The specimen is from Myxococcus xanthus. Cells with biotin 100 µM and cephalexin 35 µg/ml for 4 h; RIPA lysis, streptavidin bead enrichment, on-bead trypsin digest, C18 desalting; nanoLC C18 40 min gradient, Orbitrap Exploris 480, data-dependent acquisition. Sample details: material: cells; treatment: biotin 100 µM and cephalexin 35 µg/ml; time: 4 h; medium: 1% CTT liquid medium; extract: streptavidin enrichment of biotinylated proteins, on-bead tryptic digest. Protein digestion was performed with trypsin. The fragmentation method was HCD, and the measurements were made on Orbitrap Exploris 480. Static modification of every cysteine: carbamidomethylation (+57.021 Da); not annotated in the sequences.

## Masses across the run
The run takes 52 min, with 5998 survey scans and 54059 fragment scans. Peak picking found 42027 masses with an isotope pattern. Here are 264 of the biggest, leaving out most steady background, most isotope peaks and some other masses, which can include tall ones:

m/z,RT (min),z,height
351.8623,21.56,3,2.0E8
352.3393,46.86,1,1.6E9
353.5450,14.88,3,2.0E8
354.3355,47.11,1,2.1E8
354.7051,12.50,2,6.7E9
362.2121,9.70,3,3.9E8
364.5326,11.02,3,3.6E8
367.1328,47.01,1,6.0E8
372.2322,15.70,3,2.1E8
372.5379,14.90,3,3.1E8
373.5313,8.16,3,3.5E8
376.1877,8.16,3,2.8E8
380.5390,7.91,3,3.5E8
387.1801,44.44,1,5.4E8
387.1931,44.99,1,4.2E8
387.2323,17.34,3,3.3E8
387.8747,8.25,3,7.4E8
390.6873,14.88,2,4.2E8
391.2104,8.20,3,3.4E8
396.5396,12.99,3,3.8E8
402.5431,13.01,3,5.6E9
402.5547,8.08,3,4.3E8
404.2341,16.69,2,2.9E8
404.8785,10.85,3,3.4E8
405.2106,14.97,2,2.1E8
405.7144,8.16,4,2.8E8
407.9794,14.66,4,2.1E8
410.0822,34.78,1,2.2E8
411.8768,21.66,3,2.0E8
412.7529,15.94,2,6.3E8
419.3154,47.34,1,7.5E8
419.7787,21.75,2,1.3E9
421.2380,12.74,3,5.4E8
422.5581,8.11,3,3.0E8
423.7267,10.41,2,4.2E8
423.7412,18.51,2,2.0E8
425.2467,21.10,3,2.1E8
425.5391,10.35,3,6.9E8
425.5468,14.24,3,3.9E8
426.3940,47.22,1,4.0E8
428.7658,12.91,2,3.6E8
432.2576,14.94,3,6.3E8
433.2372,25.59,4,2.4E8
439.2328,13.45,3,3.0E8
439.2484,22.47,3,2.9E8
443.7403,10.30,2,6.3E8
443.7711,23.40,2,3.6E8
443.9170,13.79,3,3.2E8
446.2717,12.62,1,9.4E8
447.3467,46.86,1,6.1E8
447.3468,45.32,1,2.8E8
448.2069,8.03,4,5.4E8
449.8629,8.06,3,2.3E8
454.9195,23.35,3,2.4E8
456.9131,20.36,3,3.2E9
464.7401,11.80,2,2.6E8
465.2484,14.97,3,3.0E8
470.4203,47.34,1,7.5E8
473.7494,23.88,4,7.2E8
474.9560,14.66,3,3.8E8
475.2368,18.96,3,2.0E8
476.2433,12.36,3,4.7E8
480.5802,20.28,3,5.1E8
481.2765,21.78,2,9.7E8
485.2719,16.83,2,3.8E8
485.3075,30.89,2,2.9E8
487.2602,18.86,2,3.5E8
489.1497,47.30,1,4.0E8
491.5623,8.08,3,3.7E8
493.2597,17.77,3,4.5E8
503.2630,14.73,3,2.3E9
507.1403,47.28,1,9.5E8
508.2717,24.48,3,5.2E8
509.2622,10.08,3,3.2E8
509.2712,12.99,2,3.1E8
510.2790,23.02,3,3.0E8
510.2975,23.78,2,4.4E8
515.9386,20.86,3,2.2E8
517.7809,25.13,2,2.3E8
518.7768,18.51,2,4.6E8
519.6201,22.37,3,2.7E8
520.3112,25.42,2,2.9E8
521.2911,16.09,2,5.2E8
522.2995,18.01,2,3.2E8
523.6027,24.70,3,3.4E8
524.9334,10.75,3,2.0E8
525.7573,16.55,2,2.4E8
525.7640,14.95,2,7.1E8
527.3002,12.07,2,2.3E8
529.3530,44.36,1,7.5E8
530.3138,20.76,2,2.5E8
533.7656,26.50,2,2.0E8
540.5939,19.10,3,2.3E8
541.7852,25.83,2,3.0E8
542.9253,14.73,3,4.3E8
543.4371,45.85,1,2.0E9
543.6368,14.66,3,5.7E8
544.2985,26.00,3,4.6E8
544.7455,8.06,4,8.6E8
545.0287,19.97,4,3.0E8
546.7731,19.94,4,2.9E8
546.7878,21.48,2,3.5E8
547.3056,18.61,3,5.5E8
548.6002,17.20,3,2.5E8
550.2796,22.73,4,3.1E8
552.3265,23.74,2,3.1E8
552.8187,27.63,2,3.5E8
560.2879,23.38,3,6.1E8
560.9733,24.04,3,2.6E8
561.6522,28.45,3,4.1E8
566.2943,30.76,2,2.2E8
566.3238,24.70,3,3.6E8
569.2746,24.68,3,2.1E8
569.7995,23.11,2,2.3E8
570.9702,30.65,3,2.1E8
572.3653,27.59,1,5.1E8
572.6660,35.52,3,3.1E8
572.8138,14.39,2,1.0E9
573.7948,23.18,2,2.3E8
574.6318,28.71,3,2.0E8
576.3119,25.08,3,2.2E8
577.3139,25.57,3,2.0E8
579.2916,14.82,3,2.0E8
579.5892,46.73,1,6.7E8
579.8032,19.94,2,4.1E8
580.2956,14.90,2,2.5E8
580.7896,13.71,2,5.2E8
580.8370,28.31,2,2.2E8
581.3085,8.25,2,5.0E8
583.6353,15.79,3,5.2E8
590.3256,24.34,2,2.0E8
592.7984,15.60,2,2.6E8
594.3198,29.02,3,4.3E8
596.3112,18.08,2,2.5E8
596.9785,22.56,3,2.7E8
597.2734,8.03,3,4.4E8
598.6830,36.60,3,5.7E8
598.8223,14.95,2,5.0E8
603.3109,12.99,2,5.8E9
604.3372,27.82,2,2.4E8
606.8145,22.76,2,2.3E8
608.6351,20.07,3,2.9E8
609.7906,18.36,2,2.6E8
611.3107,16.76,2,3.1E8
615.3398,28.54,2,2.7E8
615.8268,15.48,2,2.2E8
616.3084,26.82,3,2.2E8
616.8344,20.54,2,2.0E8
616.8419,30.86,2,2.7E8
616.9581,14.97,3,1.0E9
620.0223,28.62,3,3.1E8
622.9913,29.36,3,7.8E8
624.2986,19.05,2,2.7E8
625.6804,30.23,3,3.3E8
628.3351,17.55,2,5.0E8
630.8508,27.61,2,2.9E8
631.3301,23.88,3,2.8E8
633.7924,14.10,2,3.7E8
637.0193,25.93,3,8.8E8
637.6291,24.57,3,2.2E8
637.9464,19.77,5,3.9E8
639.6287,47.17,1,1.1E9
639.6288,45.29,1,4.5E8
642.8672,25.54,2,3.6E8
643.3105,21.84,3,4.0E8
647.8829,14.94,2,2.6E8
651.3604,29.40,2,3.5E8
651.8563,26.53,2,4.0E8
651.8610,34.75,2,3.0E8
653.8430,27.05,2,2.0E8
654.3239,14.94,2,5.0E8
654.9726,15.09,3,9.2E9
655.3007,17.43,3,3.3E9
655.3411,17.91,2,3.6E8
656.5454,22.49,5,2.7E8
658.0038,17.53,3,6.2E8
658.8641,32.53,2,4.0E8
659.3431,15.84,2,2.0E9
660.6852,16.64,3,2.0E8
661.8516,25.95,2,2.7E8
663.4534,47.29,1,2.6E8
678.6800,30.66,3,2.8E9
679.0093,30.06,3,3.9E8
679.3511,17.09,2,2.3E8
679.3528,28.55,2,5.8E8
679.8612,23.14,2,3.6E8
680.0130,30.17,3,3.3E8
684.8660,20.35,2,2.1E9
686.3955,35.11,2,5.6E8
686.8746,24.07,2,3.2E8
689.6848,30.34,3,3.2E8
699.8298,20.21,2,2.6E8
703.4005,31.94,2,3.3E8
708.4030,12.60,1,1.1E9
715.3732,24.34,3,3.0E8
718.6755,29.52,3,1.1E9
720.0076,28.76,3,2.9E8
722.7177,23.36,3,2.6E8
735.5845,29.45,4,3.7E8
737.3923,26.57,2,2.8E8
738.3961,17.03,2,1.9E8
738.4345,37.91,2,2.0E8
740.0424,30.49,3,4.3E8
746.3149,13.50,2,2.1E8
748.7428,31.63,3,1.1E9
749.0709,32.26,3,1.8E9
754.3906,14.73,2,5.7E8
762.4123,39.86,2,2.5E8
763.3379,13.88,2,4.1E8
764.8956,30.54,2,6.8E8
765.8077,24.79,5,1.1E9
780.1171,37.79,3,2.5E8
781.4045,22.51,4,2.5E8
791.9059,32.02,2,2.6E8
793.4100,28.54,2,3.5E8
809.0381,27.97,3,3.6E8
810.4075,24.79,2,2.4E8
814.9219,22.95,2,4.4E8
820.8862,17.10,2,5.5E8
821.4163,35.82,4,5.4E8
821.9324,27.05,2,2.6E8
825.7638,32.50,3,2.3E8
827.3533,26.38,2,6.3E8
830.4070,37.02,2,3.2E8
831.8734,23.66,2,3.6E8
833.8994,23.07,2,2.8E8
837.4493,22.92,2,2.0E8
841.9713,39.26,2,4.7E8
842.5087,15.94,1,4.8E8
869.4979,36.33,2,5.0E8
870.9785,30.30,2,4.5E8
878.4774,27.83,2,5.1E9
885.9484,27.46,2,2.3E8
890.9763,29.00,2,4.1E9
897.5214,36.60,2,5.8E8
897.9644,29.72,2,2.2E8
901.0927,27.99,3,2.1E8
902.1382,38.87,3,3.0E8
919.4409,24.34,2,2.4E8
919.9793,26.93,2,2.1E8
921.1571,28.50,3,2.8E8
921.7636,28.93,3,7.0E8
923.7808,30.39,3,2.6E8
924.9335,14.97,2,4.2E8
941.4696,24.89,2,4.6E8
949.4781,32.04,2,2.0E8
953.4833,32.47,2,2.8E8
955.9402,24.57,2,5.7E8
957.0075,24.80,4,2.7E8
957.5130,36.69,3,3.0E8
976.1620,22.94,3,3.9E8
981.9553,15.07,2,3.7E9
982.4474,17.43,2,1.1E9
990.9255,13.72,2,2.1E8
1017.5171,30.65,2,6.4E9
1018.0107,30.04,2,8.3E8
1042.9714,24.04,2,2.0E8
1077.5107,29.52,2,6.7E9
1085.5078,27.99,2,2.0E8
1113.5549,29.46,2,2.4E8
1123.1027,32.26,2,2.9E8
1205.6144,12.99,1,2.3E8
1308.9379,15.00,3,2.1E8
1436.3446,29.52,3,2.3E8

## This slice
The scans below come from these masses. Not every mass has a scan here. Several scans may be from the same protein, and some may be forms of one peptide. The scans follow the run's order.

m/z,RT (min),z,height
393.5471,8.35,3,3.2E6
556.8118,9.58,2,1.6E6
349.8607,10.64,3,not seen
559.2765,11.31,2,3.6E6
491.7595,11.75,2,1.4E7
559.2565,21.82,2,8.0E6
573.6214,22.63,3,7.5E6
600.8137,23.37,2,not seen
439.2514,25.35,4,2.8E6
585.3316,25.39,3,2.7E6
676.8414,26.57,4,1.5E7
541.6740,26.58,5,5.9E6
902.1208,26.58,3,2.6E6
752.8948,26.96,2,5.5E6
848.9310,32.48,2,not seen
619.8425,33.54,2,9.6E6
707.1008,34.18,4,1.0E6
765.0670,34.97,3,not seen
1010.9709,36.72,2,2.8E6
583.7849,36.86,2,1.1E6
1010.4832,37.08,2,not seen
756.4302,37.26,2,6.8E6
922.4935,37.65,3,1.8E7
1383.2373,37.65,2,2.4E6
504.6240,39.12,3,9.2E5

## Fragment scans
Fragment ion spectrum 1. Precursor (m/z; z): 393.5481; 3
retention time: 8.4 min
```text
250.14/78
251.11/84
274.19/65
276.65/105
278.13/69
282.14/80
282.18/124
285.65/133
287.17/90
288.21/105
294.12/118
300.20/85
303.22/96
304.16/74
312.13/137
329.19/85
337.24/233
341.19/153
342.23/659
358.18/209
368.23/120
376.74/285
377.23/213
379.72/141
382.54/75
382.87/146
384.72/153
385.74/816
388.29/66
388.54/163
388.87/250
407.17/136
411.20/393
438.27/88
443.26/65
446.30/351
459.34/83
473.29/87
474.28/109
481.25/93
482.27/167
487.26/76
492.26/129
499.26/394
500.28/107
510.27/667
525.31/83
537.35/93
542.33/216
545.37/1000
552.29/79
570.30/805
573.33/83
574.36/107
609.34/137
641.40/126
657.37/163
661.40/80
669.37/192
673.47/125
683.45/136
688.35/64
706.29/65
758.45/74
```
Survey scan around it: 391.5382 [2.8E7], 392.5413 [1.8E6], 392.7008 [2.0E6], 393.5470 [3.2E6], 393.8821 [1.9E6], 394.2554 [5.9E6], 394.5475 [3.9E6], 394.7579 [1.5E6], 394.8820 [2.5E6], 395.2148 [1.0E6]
Sequence: SHSVVVAGTHGK
Certainty: 99%
Fragment ions:
mz,ion
570.30,y(6)
510.27,b(5)
499.26,y(5)
411.20,b(4)
669.37,y(7)
482.27,a(5)
341.19,y(3)
384.72,y(8)++
609.34,b(6)
312.13,b(3)
285.65,y(6)++
492.26,b(5)-H2O
294.12,b(3)-H2O
276.65,y(6)-H2O++
481.25,y(5)-H2O
552.29,y(6)-H2O
250.14,y(5)++
Another precursor seems to contribute: NKVTVVK [z=2] - b(4) 443.26, y(4) 446.30, b(5) 542.33, y(5) 545.37, b(6) 641.40

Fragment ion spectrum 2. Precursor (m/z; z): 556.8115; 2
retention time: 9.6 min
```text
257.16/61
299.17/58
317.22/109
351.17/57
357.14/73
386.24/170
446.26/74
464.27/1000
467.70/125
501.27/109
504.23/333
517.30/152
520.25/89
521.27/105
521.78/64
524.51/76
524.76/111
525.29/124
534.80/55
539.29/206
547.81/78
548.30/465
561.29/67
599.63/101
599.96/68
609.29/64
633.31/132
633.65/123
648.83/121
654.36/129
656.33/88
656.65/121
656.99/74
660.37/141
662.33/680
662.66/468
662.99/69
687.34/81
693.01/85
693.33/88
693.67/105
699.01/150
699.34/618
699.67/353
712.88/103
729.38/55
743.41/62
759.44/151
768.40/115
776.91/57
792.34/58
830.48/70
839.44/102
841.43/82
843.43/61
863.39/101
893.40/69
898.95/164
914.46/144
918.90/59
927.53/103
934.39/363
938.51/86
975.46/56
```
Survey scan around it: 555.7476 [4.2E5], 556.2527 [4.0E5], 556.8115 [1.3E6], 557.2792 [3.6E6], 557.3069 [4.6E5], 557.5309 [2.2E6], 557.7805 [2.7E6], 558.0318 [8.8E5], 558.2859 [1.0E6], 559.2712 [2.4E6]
Sequence: RVNPEATAVR
Certainty: 90%
Fragment ions:
mz,ion
548.30,p-NH3++
517.30,y(5)
768.40,b(7)
839.44,b(8)
938.51,b(9)
547.81,p-H2O++
446.26,y(4)
743.41,y(7)
257.16,y(2)-NH3

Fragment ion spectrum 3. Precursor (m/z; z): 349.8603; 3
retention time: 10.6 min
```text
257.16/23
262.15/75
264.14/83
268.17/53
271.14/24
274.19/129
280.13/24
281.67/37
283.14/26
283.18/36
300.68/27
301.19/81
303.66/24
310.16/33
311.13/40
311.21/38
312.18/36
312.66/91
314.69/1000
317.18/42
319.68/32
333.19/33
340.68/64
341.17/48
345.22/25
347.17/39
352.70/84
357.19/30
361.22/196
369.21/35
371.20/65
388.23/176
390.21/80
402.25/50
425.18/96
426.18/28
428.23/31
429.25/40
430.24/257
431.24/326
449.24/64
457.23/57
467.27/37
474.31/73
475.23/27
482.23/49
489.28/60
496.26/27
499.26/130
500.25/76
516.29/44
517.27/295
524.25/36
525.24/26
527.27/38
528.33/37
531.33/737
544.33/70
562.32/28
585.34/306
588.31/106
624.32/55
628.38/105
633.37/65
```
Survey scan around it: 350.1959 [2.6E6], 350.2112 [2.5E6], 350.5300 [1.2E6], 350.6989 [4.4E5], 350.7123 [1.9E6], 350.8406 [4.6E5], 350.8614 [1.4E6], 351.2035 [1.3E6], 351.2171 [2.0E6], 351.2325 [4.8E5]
Sequence: ETIAAIHHR
Certainty: 90%
Fragment ions:
mz,ion
352.70,y(6)++
449.24,y(3)
317.18,y(5)++
281.67,y(4)++
312.18,y(2)
428.23,b(8)-H2O++
562.32,y(4)

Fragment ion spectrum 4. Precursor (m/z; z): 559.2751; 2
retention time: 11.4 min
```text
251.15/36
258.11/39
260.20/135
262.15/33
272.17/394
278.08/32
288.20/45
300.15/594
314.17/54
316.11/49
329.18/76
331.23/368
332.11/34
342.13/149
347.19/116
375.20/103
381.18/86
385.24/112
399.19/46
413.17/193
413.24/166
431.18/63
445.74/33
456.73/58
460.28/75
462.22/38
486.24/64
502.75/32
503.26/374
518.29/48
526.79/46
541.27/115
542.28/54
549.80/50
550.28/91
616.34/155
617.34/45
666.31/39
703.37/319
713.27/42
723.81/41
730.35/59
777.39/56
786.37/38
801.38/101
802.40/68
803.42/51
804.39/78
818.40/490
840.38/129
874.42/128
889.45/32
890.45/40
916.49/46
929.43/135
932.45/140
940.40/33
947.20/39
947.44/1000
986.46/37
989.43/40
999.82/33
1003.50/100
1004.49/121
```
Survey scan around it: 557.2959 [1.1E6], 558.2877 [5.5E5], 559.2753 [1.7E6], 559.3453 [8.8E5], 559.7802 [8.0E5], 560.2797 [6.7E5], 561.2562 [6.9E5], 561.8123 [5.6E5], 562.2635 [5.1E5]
Sequence: AVEDSIQEAR
Certainty: 99%
Fragment ions:
mz,ion
947.44,y(8)
300.15,b(3)
818.40,y(7)
503.26,y(4)
703.37,y(6)
616.34,y(5)
929.43,y(8)-H2O
550.28,p-H2O++
329.18,int(SIQ)
431.18,int(VEDS)
258.11,int(QE)
332.11,int(EDS)

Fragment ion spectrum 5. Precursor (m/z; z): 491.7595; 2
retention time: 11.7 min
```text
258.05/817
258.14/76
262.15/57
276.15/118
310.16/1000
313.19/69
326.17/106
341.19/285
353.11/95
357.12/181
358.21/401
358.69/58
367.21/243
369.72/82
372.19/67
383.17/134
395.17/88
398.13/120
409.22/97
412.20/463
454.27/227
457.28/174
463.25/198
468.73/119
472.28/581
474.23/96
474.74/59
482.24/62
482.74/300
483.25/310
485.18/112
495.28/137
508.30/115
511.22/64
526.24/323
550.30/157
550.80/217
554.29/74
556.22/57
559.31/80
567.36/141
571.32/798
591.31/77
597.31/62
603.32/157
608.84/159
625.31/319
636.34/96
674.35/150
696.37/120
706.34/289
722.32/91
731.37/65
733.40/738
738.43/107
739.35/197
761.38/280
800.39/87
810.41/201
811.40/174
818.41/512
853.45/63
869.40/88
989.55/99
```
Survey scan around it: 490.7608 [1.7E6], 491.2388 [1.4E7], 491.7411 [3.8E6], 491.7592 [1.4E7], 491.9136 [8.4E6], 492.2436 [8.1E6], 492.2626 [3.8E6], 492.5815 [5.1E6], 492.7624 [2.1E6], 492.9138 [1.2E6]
Sequence: GK[Biotin]NVNPK
Certainty: 90%
Fragment ions:
mz,ion
571.32,y(5)
412.20,b(2)
358.21,y(3)
526.24,b(3)
625.31,b(4)
483.25,p-NH3++
463.25,y(6)++
739.35,b(5)
457.28,y(4)
722.32,b(5)-NH3
395.17,b(2)-NH3
554.29,y(5)-NH3
597.31,a(4)

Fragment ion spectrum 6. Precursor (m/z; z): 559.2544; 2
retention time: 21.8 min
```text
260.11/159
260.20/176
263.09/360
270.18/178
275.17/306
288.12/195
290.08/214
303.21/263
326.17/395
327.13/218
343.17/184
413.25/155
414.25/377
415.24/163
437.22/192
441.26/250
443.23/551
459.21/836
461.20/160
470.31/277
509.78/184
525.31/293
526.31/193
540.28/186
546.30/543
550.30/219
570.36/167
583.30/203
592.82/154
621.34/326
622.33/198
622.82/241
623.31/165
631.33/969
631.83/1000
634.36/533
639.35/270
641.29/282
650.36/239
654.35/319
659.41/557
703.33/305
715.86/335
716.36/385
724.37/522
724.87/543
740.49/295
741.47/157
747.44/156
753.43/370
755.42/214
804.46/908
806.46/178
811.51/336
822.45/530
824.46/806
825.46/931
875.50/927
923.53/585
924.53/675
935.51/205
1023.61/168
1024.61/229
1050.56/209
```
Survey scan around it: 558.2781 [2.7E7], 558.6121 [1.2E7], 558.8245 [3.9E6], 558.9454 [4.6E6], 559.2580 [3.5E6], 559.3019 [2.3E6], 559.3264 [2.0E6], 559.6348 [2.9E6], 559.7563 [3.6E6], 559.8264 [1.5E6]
Sequence: SEPTPFPVED
Certainty: 55%
Fragment ions:
mz,ion
459.21,y(4)
263.09,y(2)
703.33,y(6)
641.29,b(6)-H2O

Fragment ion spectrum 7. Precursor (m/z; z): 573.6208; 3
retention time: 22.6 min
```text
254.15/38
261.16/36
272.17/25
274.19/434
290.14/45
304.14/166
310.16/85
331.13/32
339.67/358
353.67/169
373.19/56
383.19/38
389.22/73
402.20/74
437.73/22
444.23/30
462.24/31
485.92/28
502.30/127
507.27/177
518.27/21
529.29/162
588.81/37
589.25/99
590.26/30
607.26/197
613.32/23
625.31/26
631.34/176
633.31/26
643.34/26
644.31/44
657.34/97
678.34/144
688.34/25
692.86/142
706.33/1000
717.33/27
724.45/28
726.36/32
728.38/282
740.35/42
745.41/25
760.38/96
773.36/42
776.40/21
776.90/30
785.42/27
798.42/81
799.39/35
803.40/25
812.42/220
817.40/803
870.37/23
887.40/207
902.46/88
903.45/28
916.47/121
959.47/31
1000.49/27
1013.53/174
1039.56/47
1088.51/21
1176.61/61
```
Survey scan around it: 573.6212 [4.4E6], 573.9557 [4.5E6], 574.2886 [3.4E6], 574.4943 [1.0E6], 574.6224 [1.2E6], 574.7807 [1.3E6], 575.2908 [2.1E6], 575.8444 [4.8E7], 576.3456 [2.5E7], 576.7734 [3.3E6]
Sequence: HDK[Biotin]VPVGEELDVR
Certainty: 90%
Fragment ions:
mz,ion
706.33,b(4)
817.40,y(7)
274.19,y(2)
607.26,b(3)
507.27,y(9)++
631.34,y(5)
1013.53,y(9)
353.67,b(4)++
304.14,b(3)++
678.34,a(4)
502.30,y(4)
916.47,y(8)
589.25,b(3)-H2O
760.38,y(6)
902.46,b(6)
402.20,b(5)++
389.22,y(3)
254.15,int(PVG)
383.19,int(PVGE)
799.39,y(7)-H2O
959.47,b(7)
1088.51,b(8)

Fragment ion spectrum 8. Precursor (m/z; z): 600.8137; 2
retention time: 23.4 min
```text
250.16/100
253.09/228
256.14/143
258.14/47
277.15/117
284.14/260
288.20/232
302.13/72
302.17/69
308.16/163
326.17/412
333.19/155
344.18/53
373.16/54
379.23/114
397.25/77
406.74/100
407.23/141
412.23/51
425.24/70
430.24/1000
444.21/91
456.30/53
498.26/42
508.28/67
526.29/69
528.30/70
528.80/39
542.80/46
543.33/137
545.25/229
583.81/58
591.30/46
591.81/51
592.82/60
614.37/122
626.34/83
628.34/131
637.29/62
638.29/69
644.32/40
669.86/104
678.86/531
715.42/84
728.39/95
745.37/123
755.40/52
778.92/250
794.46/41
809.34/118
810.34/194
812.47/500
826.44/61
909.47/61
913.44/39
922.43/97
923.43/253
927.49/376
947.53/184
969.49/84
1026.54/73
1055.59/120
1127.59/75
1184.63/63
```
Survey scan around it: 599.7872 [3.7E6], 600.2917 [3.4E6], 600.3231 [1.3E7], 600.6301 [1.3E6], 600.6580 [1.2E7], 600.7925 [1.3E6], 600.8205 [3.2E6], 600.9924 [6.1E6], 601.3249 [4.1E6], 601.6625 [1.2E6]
Sequence: DHGGAVFIDLR via the M+1 peak
Certainty: 40%
Fragment ions:
mz,ion
288.20,y(2)
253.09,b(2)
947.53,y(9)
591.81,p-NH3++
542.80,y(10)++
591.30,p-H2O++

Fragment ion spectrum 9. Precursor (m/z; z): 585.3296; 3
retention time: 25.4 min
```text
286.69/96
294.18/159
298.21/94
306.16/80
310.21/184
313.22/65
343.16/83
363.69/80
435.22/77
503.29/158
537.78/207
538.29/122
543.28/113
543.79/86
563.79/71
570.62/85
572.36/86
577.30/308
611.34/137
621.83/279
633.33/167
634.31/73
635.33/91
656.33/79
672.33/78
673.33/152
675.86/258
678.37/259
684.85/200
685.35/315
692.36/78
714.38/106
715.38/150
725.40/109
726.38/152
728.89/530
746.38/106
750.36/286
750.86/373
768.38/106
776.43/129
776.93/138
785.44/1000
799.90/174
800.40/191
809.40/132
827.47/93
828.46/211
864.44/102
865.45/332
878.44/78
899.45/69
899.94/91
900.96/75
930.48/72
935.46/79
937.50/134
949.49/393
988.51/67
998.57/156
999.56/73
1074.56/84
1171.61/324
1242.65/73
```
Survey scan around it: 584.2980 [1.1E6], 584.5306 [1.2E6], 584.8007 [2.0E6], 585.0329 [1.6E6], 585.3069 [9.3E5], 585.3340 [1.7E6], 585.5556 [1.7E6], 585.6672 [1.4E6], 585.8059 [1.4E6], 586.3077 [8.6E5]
Sequence: AILTIAPHKDLESAFK
Certainty: 90%
Fragment ions:
mz,ion
785.44,y(14)++
728.89,y(13)++
1171.61,y(10)
577.30,y(10)-H2O++
621.83,y(11)++
678.37,y(12)++
537.78,y(9)++
294.18,y(2)
776.93,y(14)-NH3++
937.50,y(8)
809.40,y(7)
776.43,y(14)-H2O++
298.21,b(3)
1074.56,y(9)
306.16,int(APH)
1242.65,y(11)

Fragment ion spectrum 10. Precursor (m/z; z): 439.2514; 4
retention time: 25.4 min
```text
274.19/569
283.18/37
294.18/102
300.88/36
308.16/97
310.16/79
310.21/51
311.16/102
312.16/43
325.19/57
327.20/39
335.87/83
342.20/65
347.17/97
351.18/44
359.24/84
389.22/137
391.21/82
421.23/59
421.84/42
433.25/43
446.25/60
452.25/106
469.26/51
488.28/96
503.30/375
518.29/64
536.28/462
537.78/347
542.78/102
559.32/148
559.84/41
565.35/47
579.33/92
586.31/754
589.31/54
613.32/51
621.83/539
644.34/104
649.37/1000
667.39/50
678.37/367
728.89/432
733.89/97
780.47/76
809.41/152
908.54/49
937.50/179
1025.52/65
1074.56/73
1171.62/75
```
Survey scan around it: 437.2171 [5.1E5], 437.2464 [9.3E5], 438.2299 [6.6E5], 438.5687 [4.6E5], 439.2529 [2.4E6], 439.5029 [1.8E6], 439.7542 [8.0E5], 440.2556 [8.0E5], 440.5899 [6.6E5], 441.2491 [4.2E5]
Same neutral mass as scan 9, in a different charge state and at about the same time. The peaks in common include that scan's y(7), y(8), y(9), y(9)++, y(10), y(11)++, y(12)++ and y(13)++.
Sequence: AILTIAPHKDLESAFK
Certainty: 99%
Fragment ions:
mz,ion
586.31,y(10)++
621.83,y(11)++
728.89,y(13)++
678.37,y(12)++
537.78,y(9)++
937.50,y(8)
809.41,y(7)
452.25,y(4)
294.18,y(2)
391.21,y(10)+++
1171.62,y(10)
1074.56,y(9)

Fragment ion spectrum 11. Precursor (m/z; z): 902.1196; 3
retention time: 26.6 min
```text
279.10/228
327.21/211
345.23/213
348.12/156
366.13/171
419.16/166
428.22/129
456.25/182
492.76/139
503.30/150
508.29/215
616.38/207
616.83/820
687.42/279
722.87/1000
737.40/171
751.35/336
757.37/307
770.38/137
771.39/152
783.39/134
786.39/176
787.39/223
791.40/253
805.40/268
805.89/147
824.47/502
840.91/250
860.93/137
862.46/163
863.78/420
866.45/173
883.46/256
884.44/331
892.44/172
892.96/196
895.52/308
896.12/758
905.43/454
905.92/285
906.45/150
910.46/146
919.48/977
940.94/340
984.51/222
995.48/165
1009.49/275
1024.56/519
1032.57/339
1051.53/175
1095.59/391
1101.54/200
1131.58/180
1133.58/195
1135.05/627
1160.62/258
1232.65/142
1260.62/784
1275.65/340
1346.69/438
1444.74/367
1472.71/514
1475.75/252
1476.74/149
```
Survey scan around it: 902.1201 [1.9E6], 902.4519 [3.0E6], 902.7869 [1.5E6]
Sequence: DRDGLTQVVFEPDHAEAHALAGSLR
Certainty: 99%
Fragment ions:
mz,ion
722.87,y(14)++
616.83,y(12)++
1260.62,b(11)
896.12,p-H2O+++
1024.56,y(10)
1472.71,b(13)
824.47,y(8)
905.43,b(16)++
863.78,y(24)+++
1095.59,y(11)
1444.74,y(14)
940.94,b(17)++
895.52,y(9)
687.42,y(7)
1009.49,b(18)++
840.91,b(15)++
787.39,y(15)++
984.51,b(9)
327.21,int(QVV)
616.38,y(6)
1101.54,b(20)++
1131.58,b(10)
503.30,y(5)
910.46,y(17)++
1232.65,y(12)
492.76,b(9)++
860.93,y(16)++

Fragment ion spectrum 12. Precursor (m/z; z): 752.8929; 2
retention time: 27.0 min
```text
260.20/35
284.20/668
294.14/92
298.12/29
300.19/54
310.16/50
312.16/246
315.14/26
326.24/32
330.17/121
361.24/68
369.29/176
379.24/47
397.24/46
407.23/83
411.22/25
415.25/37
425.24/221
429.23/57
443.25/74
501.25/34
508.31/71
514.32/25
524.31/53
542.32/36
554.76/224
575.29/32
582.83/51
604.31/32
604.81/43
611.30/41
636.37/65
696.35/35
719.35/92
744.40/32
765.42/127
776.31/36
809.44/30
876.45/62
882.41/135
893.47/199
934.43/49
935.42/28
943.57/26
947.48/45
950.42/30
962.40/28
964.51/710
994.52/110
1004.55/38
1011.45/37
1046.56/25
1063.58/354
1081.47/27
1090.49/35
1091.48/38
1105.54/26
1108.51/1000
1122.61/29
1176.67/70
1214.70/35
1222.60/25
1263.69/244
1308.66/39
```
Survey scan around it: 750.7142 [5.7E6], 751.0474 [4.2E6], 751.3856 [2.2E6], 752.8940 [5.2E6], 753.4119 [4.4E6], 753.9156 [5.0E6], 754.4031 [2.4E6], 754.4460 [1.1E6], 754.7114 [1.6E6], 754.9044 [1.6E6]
Sequence: LGLIPEYGSGGQWK
Certainty: 99%
Fragment ions:
mz,ion
1108.51,y(10)
284.20,b(3)
554.76,y(10)++
882.41,y(8)
719.35,y(7)
611.30,y(11)++
1091.48,y(10)-NH3
1011.45,y(9)
696.35,y(13)++
1090.49,y(10)-H2O
575.29,y(5)

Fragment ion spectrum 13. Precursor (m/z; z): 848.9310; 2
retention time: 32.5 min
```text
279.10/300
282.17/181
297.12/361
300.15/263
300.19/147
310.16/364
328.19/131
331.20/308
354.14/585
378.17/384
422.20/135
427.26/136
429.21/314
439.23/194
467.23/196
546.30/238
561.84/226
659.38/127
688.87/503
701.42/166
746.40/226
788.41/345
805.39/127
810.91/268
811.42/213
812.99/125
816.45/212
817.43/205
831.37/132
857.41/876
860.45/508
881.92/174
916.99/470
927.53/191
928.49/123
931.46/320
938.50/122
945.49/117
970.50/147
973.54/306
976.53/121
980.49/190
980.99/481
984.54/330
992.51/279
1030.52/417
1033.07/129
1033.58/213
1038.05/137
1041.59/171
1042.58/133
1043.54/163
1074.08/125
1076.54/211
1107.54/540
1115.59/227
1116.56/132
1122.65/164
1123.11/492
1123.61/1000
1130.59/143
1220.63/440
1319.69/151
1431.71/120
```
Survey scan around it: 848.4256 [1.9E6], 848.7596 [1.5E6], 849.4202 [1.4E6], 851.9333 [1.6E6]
Sequence: YDVVLN[Deamidated]GFEIGGGSIR
Certainty: 90%
Fragment ions:
mz,ion
1107.54,y(11)
1220.63,y(12)
378.17,b(3)
279.10,b(2)
992.51,y(10)
546.30,y(6)
1319.69,y(13)
659.38,y(7)

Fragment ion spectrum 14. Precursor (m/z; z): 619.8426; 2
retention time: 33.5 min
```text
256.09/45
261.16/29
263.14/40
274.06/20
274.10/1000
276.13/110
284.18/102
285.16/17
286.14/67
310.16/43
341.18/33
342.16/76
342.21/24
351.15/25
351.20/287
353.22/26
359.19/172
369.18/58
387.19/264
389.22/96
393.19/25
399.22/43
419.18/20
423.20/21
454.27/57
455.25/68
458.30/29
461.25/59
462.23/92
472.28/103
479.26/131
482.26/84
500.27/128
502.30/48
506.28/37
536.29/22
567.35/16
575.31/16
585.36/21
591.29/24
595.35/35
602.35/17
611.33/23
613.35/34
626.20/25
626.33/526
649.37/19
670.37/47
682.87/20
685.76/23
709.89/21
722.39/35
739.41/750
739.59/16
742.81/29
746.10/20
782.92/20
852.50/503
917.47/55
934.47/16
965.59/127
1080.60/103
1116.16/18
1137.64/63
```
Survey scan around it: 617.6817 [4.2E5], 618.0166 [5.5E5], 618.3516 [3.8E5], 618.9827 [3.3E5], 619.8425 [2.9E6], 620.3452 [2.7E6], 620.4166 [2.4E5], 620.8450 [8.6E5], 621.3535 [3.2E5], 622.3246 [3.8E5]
Sequence: TGDLLLFQFGK
Certainty: 99%
Fragment ions:
mz,ion
274.10,b(3)
739.41,y(6)
626.33,y(5)
852.50,y(7)
351.20,y(3)
387.19,b(4)
359.19,a(4)
479.26,y(4)
500.27,b(5)
965.59,y(8)
276.13,int(FQ)
472.28,a(5)
1080.60,y(9)
389.22,int(LFQ)
462.23,y(4)-NH3
482.26,b(5)-H2O
286.14,int(GDL)
1137.64,y(10)
461.25,y(4)-H2O
369.18,b(4)-H2O
502.30,int(LLFQ)
256.09,b(3)-H2O
399.22,int(GDLL)
595.35,b(6)-H2O
722.39,y(6)-NH3
613.35,b(6)
261.16,int(LF)
611.33,p-NH3++
536.29,int(LFQF)
585.36,a(6)
423.20,int(FQF)

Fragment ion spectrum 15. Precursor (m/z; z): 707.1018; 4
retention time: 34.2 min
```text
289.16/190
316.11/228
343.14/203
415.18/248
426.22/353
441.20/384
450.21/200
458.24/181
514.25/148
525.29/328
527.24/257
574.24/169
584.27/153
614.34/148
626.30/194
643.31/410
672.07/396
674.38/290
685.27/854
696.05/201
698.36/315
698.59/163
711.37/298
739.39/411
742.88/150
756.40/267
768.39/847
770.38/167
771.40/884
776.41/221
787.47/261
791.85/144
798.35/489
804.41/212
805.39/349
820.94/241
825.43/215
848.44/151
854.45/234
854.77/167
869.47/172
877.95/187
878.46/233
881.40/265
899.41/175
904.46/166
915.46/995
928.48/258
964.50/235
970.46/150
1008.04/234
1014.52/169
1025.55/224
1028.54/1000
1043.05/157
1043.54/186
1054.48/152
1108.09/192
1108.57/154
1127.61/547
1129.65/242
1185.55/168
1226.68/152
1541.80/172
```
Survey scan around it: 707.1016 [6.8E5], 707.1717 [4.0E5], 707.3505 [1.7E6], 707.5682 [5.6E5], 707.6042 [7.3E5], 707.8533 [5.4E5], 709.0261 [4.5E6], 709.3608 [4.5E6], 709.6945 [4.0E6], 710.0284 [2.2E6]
Sequence: THTCGQLTATNVGEEVVLFGWVHNR
Certainty: 99%
Fragment ions:
mz,ion
1028.54,y(8)
915.46,y(7)
771.40,y(13)++
685.27,b(6)
768.39,y(6)
1127.61,y(9)
798.35,b(7)
441.20,b(8)-H2O++
426.22,y(3)
525.29,y(4)
711.37,y(5)
881.40,b(8)-H2O
928.48,y(16)++
527.24,b(10)-H2O++
415.18,int(VGEE)
820.94,y(14)++
878.46,y(15)++ isotope
316.11,int(GEE)
343.14,b(6)++
450.21,b(8)++
289.16,y(2)
877.95,y(15)++
458.24,y(7)++
899.41,b(8)
1541.80,y(13)
1014.52,y(18)++
1185.55,b(11)
584.27,b(11)-H2O++
1054.48,b(10)-NH3
1226.68,y(10)
742.88,y(12)++
970.46,b(9)
791.85,b(15)-NH3++

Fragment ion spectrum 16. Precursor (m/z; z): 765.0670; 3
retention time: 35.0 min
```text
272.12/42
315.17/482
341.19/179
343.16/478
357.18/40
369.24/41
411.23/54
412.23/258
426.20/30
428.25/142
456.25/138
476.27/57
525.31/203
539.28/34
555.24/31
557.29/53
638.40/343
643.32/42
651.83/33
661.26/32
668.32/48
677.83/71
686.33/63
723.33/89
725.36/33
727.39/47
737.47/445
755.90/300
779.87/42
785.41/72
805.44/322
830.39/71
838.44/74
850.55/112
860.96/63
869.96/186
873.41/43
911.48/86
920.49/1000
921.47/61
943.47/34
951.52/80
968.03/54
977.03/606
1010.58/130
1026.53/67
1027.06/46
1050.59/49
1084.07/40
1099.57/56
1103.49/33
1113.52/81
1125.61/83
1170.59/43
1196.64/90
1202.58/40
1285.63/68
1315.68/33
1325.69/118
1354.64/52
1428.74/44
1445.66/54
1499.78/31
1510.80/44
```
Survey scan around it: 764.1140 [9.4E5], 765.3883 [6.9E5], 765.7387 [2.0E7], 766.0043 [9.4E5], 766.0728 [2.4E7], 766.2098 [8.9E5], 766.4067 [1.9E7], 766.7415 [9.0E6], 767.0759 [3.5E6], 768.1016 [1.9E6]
Sequence: unidentified

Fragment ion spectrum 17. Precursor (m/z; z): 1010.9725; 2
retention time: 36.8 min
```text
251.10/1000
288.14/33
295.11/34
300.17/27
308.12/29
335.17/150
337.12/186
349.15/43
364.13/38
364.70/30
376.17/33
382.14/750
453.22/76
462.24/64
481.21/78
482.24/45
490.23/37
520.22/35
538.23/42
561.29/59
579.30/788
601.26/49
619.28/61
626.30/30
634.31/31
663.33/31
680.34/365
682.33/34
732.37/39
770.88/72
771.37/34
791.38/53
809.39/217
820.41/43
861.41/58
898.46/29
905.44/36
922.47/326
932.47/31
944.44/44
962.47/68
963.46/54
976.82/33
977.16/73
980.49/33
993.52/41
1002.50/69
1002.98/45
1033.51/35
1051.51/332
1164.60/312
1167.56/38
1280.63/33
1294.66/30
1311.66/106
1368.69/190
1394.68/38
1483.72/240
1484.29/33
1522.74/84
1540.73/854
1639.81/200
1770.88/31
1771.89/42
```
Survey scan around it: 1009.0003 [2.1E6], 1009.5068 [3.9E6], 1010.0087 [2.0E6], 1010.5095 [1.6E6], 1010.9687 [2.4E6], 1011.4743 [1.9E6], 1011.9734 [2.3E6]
Sequence: SYMVGN[Deamidated]GFLELETPFMGK
Certainty: 99%
Fragment ions:
mz,ion
251.10,b(2)
1540.73,y(14)
579.30,y(5)
382.14,b(3)
680.34,y(6)
1051.51,y(9)
922.47,y(8)
1164.60,y(10)
1483.72,y(13)
809.39,y(7)
1639.81,y(15)
1368.69,y(12)
335.17,y(3)
1311.66,y(11)
481.21,b(4)
453.22,a(4)
770.88,y(14)++
791.38,y(7)-H2O
482.24,y(4)
820.41,y(15)++
538.23,b(5)
364.13,b(3)-H2O
905.44,y(8)-NH3
1033.51,y(9)-H2O
520.22,b(5)-H2O
295.11,int(YM)
376.17,int(PFM)
288.14,int(MVG)

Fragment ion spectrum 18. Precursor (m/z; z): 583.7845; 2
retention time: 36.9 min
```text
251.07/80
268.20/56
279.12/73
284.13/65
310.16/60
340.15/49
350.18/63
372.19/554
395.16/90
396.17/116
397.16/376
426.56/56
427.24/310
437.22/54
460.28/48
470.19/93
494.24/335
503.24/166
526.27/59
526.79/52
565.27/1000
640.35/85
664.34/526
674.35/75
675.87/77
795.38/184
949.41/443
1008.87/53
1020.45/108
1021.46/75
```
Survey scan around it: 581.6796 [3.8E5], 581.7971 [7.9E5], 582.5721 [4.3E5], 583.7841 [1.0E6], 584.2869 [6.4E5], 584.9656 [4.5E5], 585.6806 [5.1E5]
Sequence: [Gln->pyro-Glu]-QLFMVAGFDR
Certainty: 99%
Fragment ions:
mz,ion
565.27,y(5)
372.19,b(3)
664.34,y(6)
494.24,y(4)
795.38,y(7)
503.24,b(4)
279.12,int(FM)
437.22,y(3)

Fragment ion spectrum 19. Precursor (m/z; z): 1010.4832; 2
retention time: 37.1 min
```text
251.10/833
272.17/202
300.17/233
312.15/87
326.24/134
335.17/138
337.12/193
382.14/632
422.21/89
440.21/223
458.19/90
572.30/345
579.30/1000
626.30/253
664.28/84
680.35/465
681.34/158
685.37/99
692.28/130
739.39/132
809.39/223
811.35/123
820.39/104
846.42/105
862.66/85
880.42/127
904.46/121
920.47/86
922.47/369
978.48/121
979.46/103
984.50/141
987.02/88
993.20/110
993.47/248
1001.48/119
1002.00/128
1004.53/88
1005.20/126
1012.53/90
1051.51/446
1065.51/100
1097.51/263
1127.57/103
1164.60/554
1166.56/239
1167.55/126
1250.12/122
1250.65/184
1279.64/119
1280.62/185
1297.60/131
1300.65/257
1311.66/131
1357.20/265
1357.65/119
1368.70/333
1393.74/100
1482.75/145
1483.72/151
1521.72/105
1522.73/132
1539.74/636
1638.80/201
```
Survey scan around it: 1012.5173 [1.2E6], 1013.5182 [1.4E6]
Compared with scan 17, this peptide measures about 0.98 Da lighter. The peaks in common include that scan's y(5), y(6), y(7), y(8), y(9), y(10), y(11) and y(12). Shifted by that mass: that scan's y(14) to 1539.74, y(15) to 1638.80.
Sequence: SYMVGNGFLELETPFMGK
Certainty: 99%
Fragment ions:
mz,ion
579.30,y(5)
251.10,b(2)
1539.74,y(14)
382.14,b(3)
1164.60,y(10)
680.35,y(6)
1051.51,y(9)
922.47,y(8)
1368.70,y(12)
809.39,y(7)
1638.80,y(15)
335.17,y(3)
1522.73,y(14)-NH3
1311.66,y(11)
692.28,b(7)-NH3
904.46,y(8)-H2O
1001.48,p-H2O++
1521.72,y(14)-H2O

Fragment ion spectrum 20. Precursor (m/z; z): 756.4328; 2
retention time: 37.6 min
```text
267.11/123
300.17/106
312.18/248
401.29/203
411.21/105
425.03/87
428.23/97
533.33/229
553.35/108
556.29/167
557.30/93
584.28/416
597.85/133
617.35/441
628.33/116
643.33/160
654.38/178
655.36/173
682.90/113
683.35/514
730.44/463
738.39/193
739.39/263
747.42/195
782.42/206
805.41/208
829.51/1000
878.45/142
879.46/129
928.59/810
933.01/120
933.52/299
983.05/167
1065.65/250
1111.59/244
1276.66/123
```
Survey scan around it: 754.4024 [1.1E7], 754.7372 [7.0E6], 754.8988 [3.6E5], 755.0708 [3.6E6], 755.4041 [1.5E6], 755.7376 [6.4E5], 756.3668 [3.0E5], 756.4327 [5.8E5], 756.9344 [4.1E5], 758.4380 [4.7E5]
Sequence: FGLEHVVLTDLIR
Certainty: 99%
Fragment ions:
mz,ion
829.51,y(7)
928.59,y(8)
683.35,b(6)
730.44,y(6)
617.35,y(5)
584.28,b(5)
1065.65,y(9)
1111.59,b(10)
533.33,y(9)++
782.42,b(7)
401.29,y(3)
747.42,p-H2O++
654.38,y(11)++
556.29,b(10)++
597.85,y(10)++
267.11,int(EH)
682.90,y(12)++
300.17,b(3)-H2O

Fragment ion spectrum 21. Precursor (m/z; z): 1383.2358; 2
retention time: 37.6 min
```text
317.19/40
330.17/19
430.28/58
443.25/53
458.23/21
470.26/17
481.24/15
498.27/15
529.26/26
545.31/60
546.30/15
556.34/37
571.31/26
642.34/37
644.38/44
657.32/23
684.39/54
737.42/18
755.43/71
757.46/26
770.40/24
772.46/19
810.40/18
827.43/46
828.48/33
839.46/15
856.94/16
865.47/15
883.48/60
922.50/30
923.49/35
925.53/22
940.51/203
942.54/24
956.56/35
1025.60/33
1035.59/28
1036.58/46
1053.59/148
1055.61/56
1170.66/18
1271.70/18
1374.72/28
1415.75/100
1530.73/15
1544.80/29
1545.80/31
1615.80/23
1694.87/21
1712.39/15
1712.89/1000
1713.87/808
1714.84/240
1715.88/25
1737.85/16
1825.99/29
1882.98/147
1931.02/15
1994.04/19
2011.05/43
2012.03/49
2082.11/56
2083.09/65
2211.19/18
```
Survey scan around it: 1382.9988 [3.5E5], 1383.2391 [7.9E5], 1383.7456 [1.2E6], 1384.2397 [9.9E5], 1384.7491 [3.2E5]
Sequence: LITDLQAQGIPAEGSTDVQALVDLAAR
Certainty: 99%
Fragment ions:
mz,ion
1712.89,y(17)
940.51,b(9)
1053.59,b(10)
1882.98,y(19)
1415.75,y(14)
755.43,b(7)
545.31,y(5)
883.48,b(8)
430.28,y(4)
1055.61,y(10)
2082.11,y(21)
684.39,b(6)
443.25,b(4)
1036.58,b(10)-NH3
644.38,y(6)
2011.05,y(20)
317.19,y(3)
556.34,b(5)
956.56,y(9)
923.49,b(9)-NH3
828.48,y(8)
1025.60,a(10)
1545.80,y(15) isotope
922.50,b(9)-H2O
1544.80,y(15)
1825.99,y(18)
1374.72,p-NH3++
1035.59,b(10)-H2O
757.46,y(7)
1615.80,y(16)
1694.87,y(17)-H2O
458.23,int(TDLQ)
1994.04,y(20)-NH3
330.17,int(ITD)
737.42,b(7)-H2O
1170.66,y(11)
1271.70,y(12)
856.94,y(17)++
865.47,b(8)-H2O

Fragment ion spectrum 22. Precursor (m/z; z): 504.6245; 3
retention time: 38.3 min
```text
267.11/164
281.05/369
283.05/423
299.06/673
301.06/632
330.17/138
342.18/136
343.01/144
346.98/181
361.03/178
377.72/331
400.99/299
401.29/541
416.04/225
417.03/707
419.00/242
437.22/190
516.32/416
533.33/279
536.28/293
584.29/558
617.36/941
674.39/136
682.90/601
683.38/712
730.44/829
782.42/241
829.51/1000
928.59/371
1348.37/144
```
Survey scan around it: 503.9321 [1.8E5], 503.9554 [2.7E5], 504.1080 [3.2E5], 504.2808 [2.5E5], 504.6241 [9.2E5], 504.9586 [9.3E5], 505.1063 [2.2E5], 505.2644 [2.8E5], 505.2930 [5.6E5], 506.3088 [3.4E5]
Same neutral mass as scan 20, at another charge. Recurring here: that scan's b(7), y(3), y(5), y(6), y(7), y(8), y(9)++ and y(12)++.
Sequence: FGLEHVVLTDLIR
Certainty: 99%
Fragment ions:
mz,ion
829.51,y(7)
617.36,y(5)
730.44,y(6)
682.90,y(12)++
584.29,b(5)
401.29,y(3)
516.32,y(4)
928.59,y(8)
533.33,y(9)++
782.42,b(7)
437.22,int(GLEH)
330.17,int(LTD)
342.18,b(6)++
674.39,y(12)-NH3++

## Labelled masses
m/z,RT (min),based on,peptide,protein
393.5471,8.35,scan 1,SHSVVVAGTHGK,mpl
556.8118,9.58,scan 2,RVNPEATAVR,mpl
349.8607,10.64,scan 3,ETIAAIHHR,mpl
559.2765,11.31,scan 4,AVEDSIQEAR,Thioredoxin domain protein (Q1CY02)
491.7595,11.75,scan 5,GK[Biotin]NVNPK,aspS
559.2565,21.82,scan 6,SEPTPFPVED (uncertain),"aspS, if the peptide is right"
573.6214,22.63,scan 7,HDK[Biotin]VPVGEELDVR,mpl
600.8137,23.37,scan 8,DHGGAVFIDLR via the M+1 peak (only a guess),"aspS, if the peptide is right"
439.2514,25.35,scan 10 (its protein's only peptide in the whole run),AILTIAPHKDLESAFK,carG (rests on one peptide)
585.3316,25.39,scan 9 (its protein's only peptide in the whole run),AILTIAPHKDLESAFK,carG (rests on one peptide)
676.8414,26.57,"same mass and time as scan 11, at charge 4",DRDGLTQVVFEPDHAEAHALAGSLR,aspS
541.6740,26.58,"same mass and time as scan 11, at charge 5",DRDGLTQVVFEPDHAEAHALAGSLR,aspS
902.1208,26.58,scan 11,DRDGLTQVVFEPDHAEAHALAGSLR,aspS
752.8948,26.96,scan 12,LGLIPEYGSGGQWK,aspS
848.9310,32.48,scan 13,YDVVLN[Deamidated]GFEIGGGSIR,aspS
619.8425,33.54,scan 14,TGDLLLFQFGK,aspS
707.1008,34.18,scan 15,THTCGQLTATNVGEEVVLFGWVHNR,aspS
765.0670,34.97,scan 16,not assigned,-
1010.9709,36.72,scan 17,SYMVGN[Deamidated]GFLELETPFMGK,aspS
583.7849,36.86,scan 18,[Gln->pyro-Glu]-QLFMVAGFDR,aspS
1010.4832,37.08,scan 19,SYMVGNGFLELETPFMGK,aspS
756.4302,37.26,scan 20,FGLEHVVLTDLIR,aspS
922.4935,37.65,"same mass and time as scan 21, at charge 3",LITDLQAQGIPAEGSTDVQALVDLAAR,mpl
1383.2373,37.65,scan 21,LITDLQAQGIPAEGSTDVQALVDLAAR,mpl
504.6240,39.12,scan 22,FGLEHVVLTDLIR,aspS

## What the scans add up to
- Scans 1, 2, 3, 7 and 21: 5 peptides of UDP-N-acetylmuramate:L-alanyl-gamma-D-glutamyl-meso-diaminopimelate ligase (mpl, Q1DB17). These scans cover residues 75-84, 105-116, 347-355, 399-411 and 413-439 of its 474 residues.
- Scans 5, 11, 12, 13, 14, 15, 17, 18, 19, 20 and 22: 9 peptides of Aspartate--tRNA(Asp/Asn) ligase (aspS, Q1D3C3). These scans cover residues 12-36, 49-73, 88-94, 160-177, 209-218, 299-311, 399-409, 428-441 and 490-505 of its 606 residues. Scans 6 and 8 may belong here too.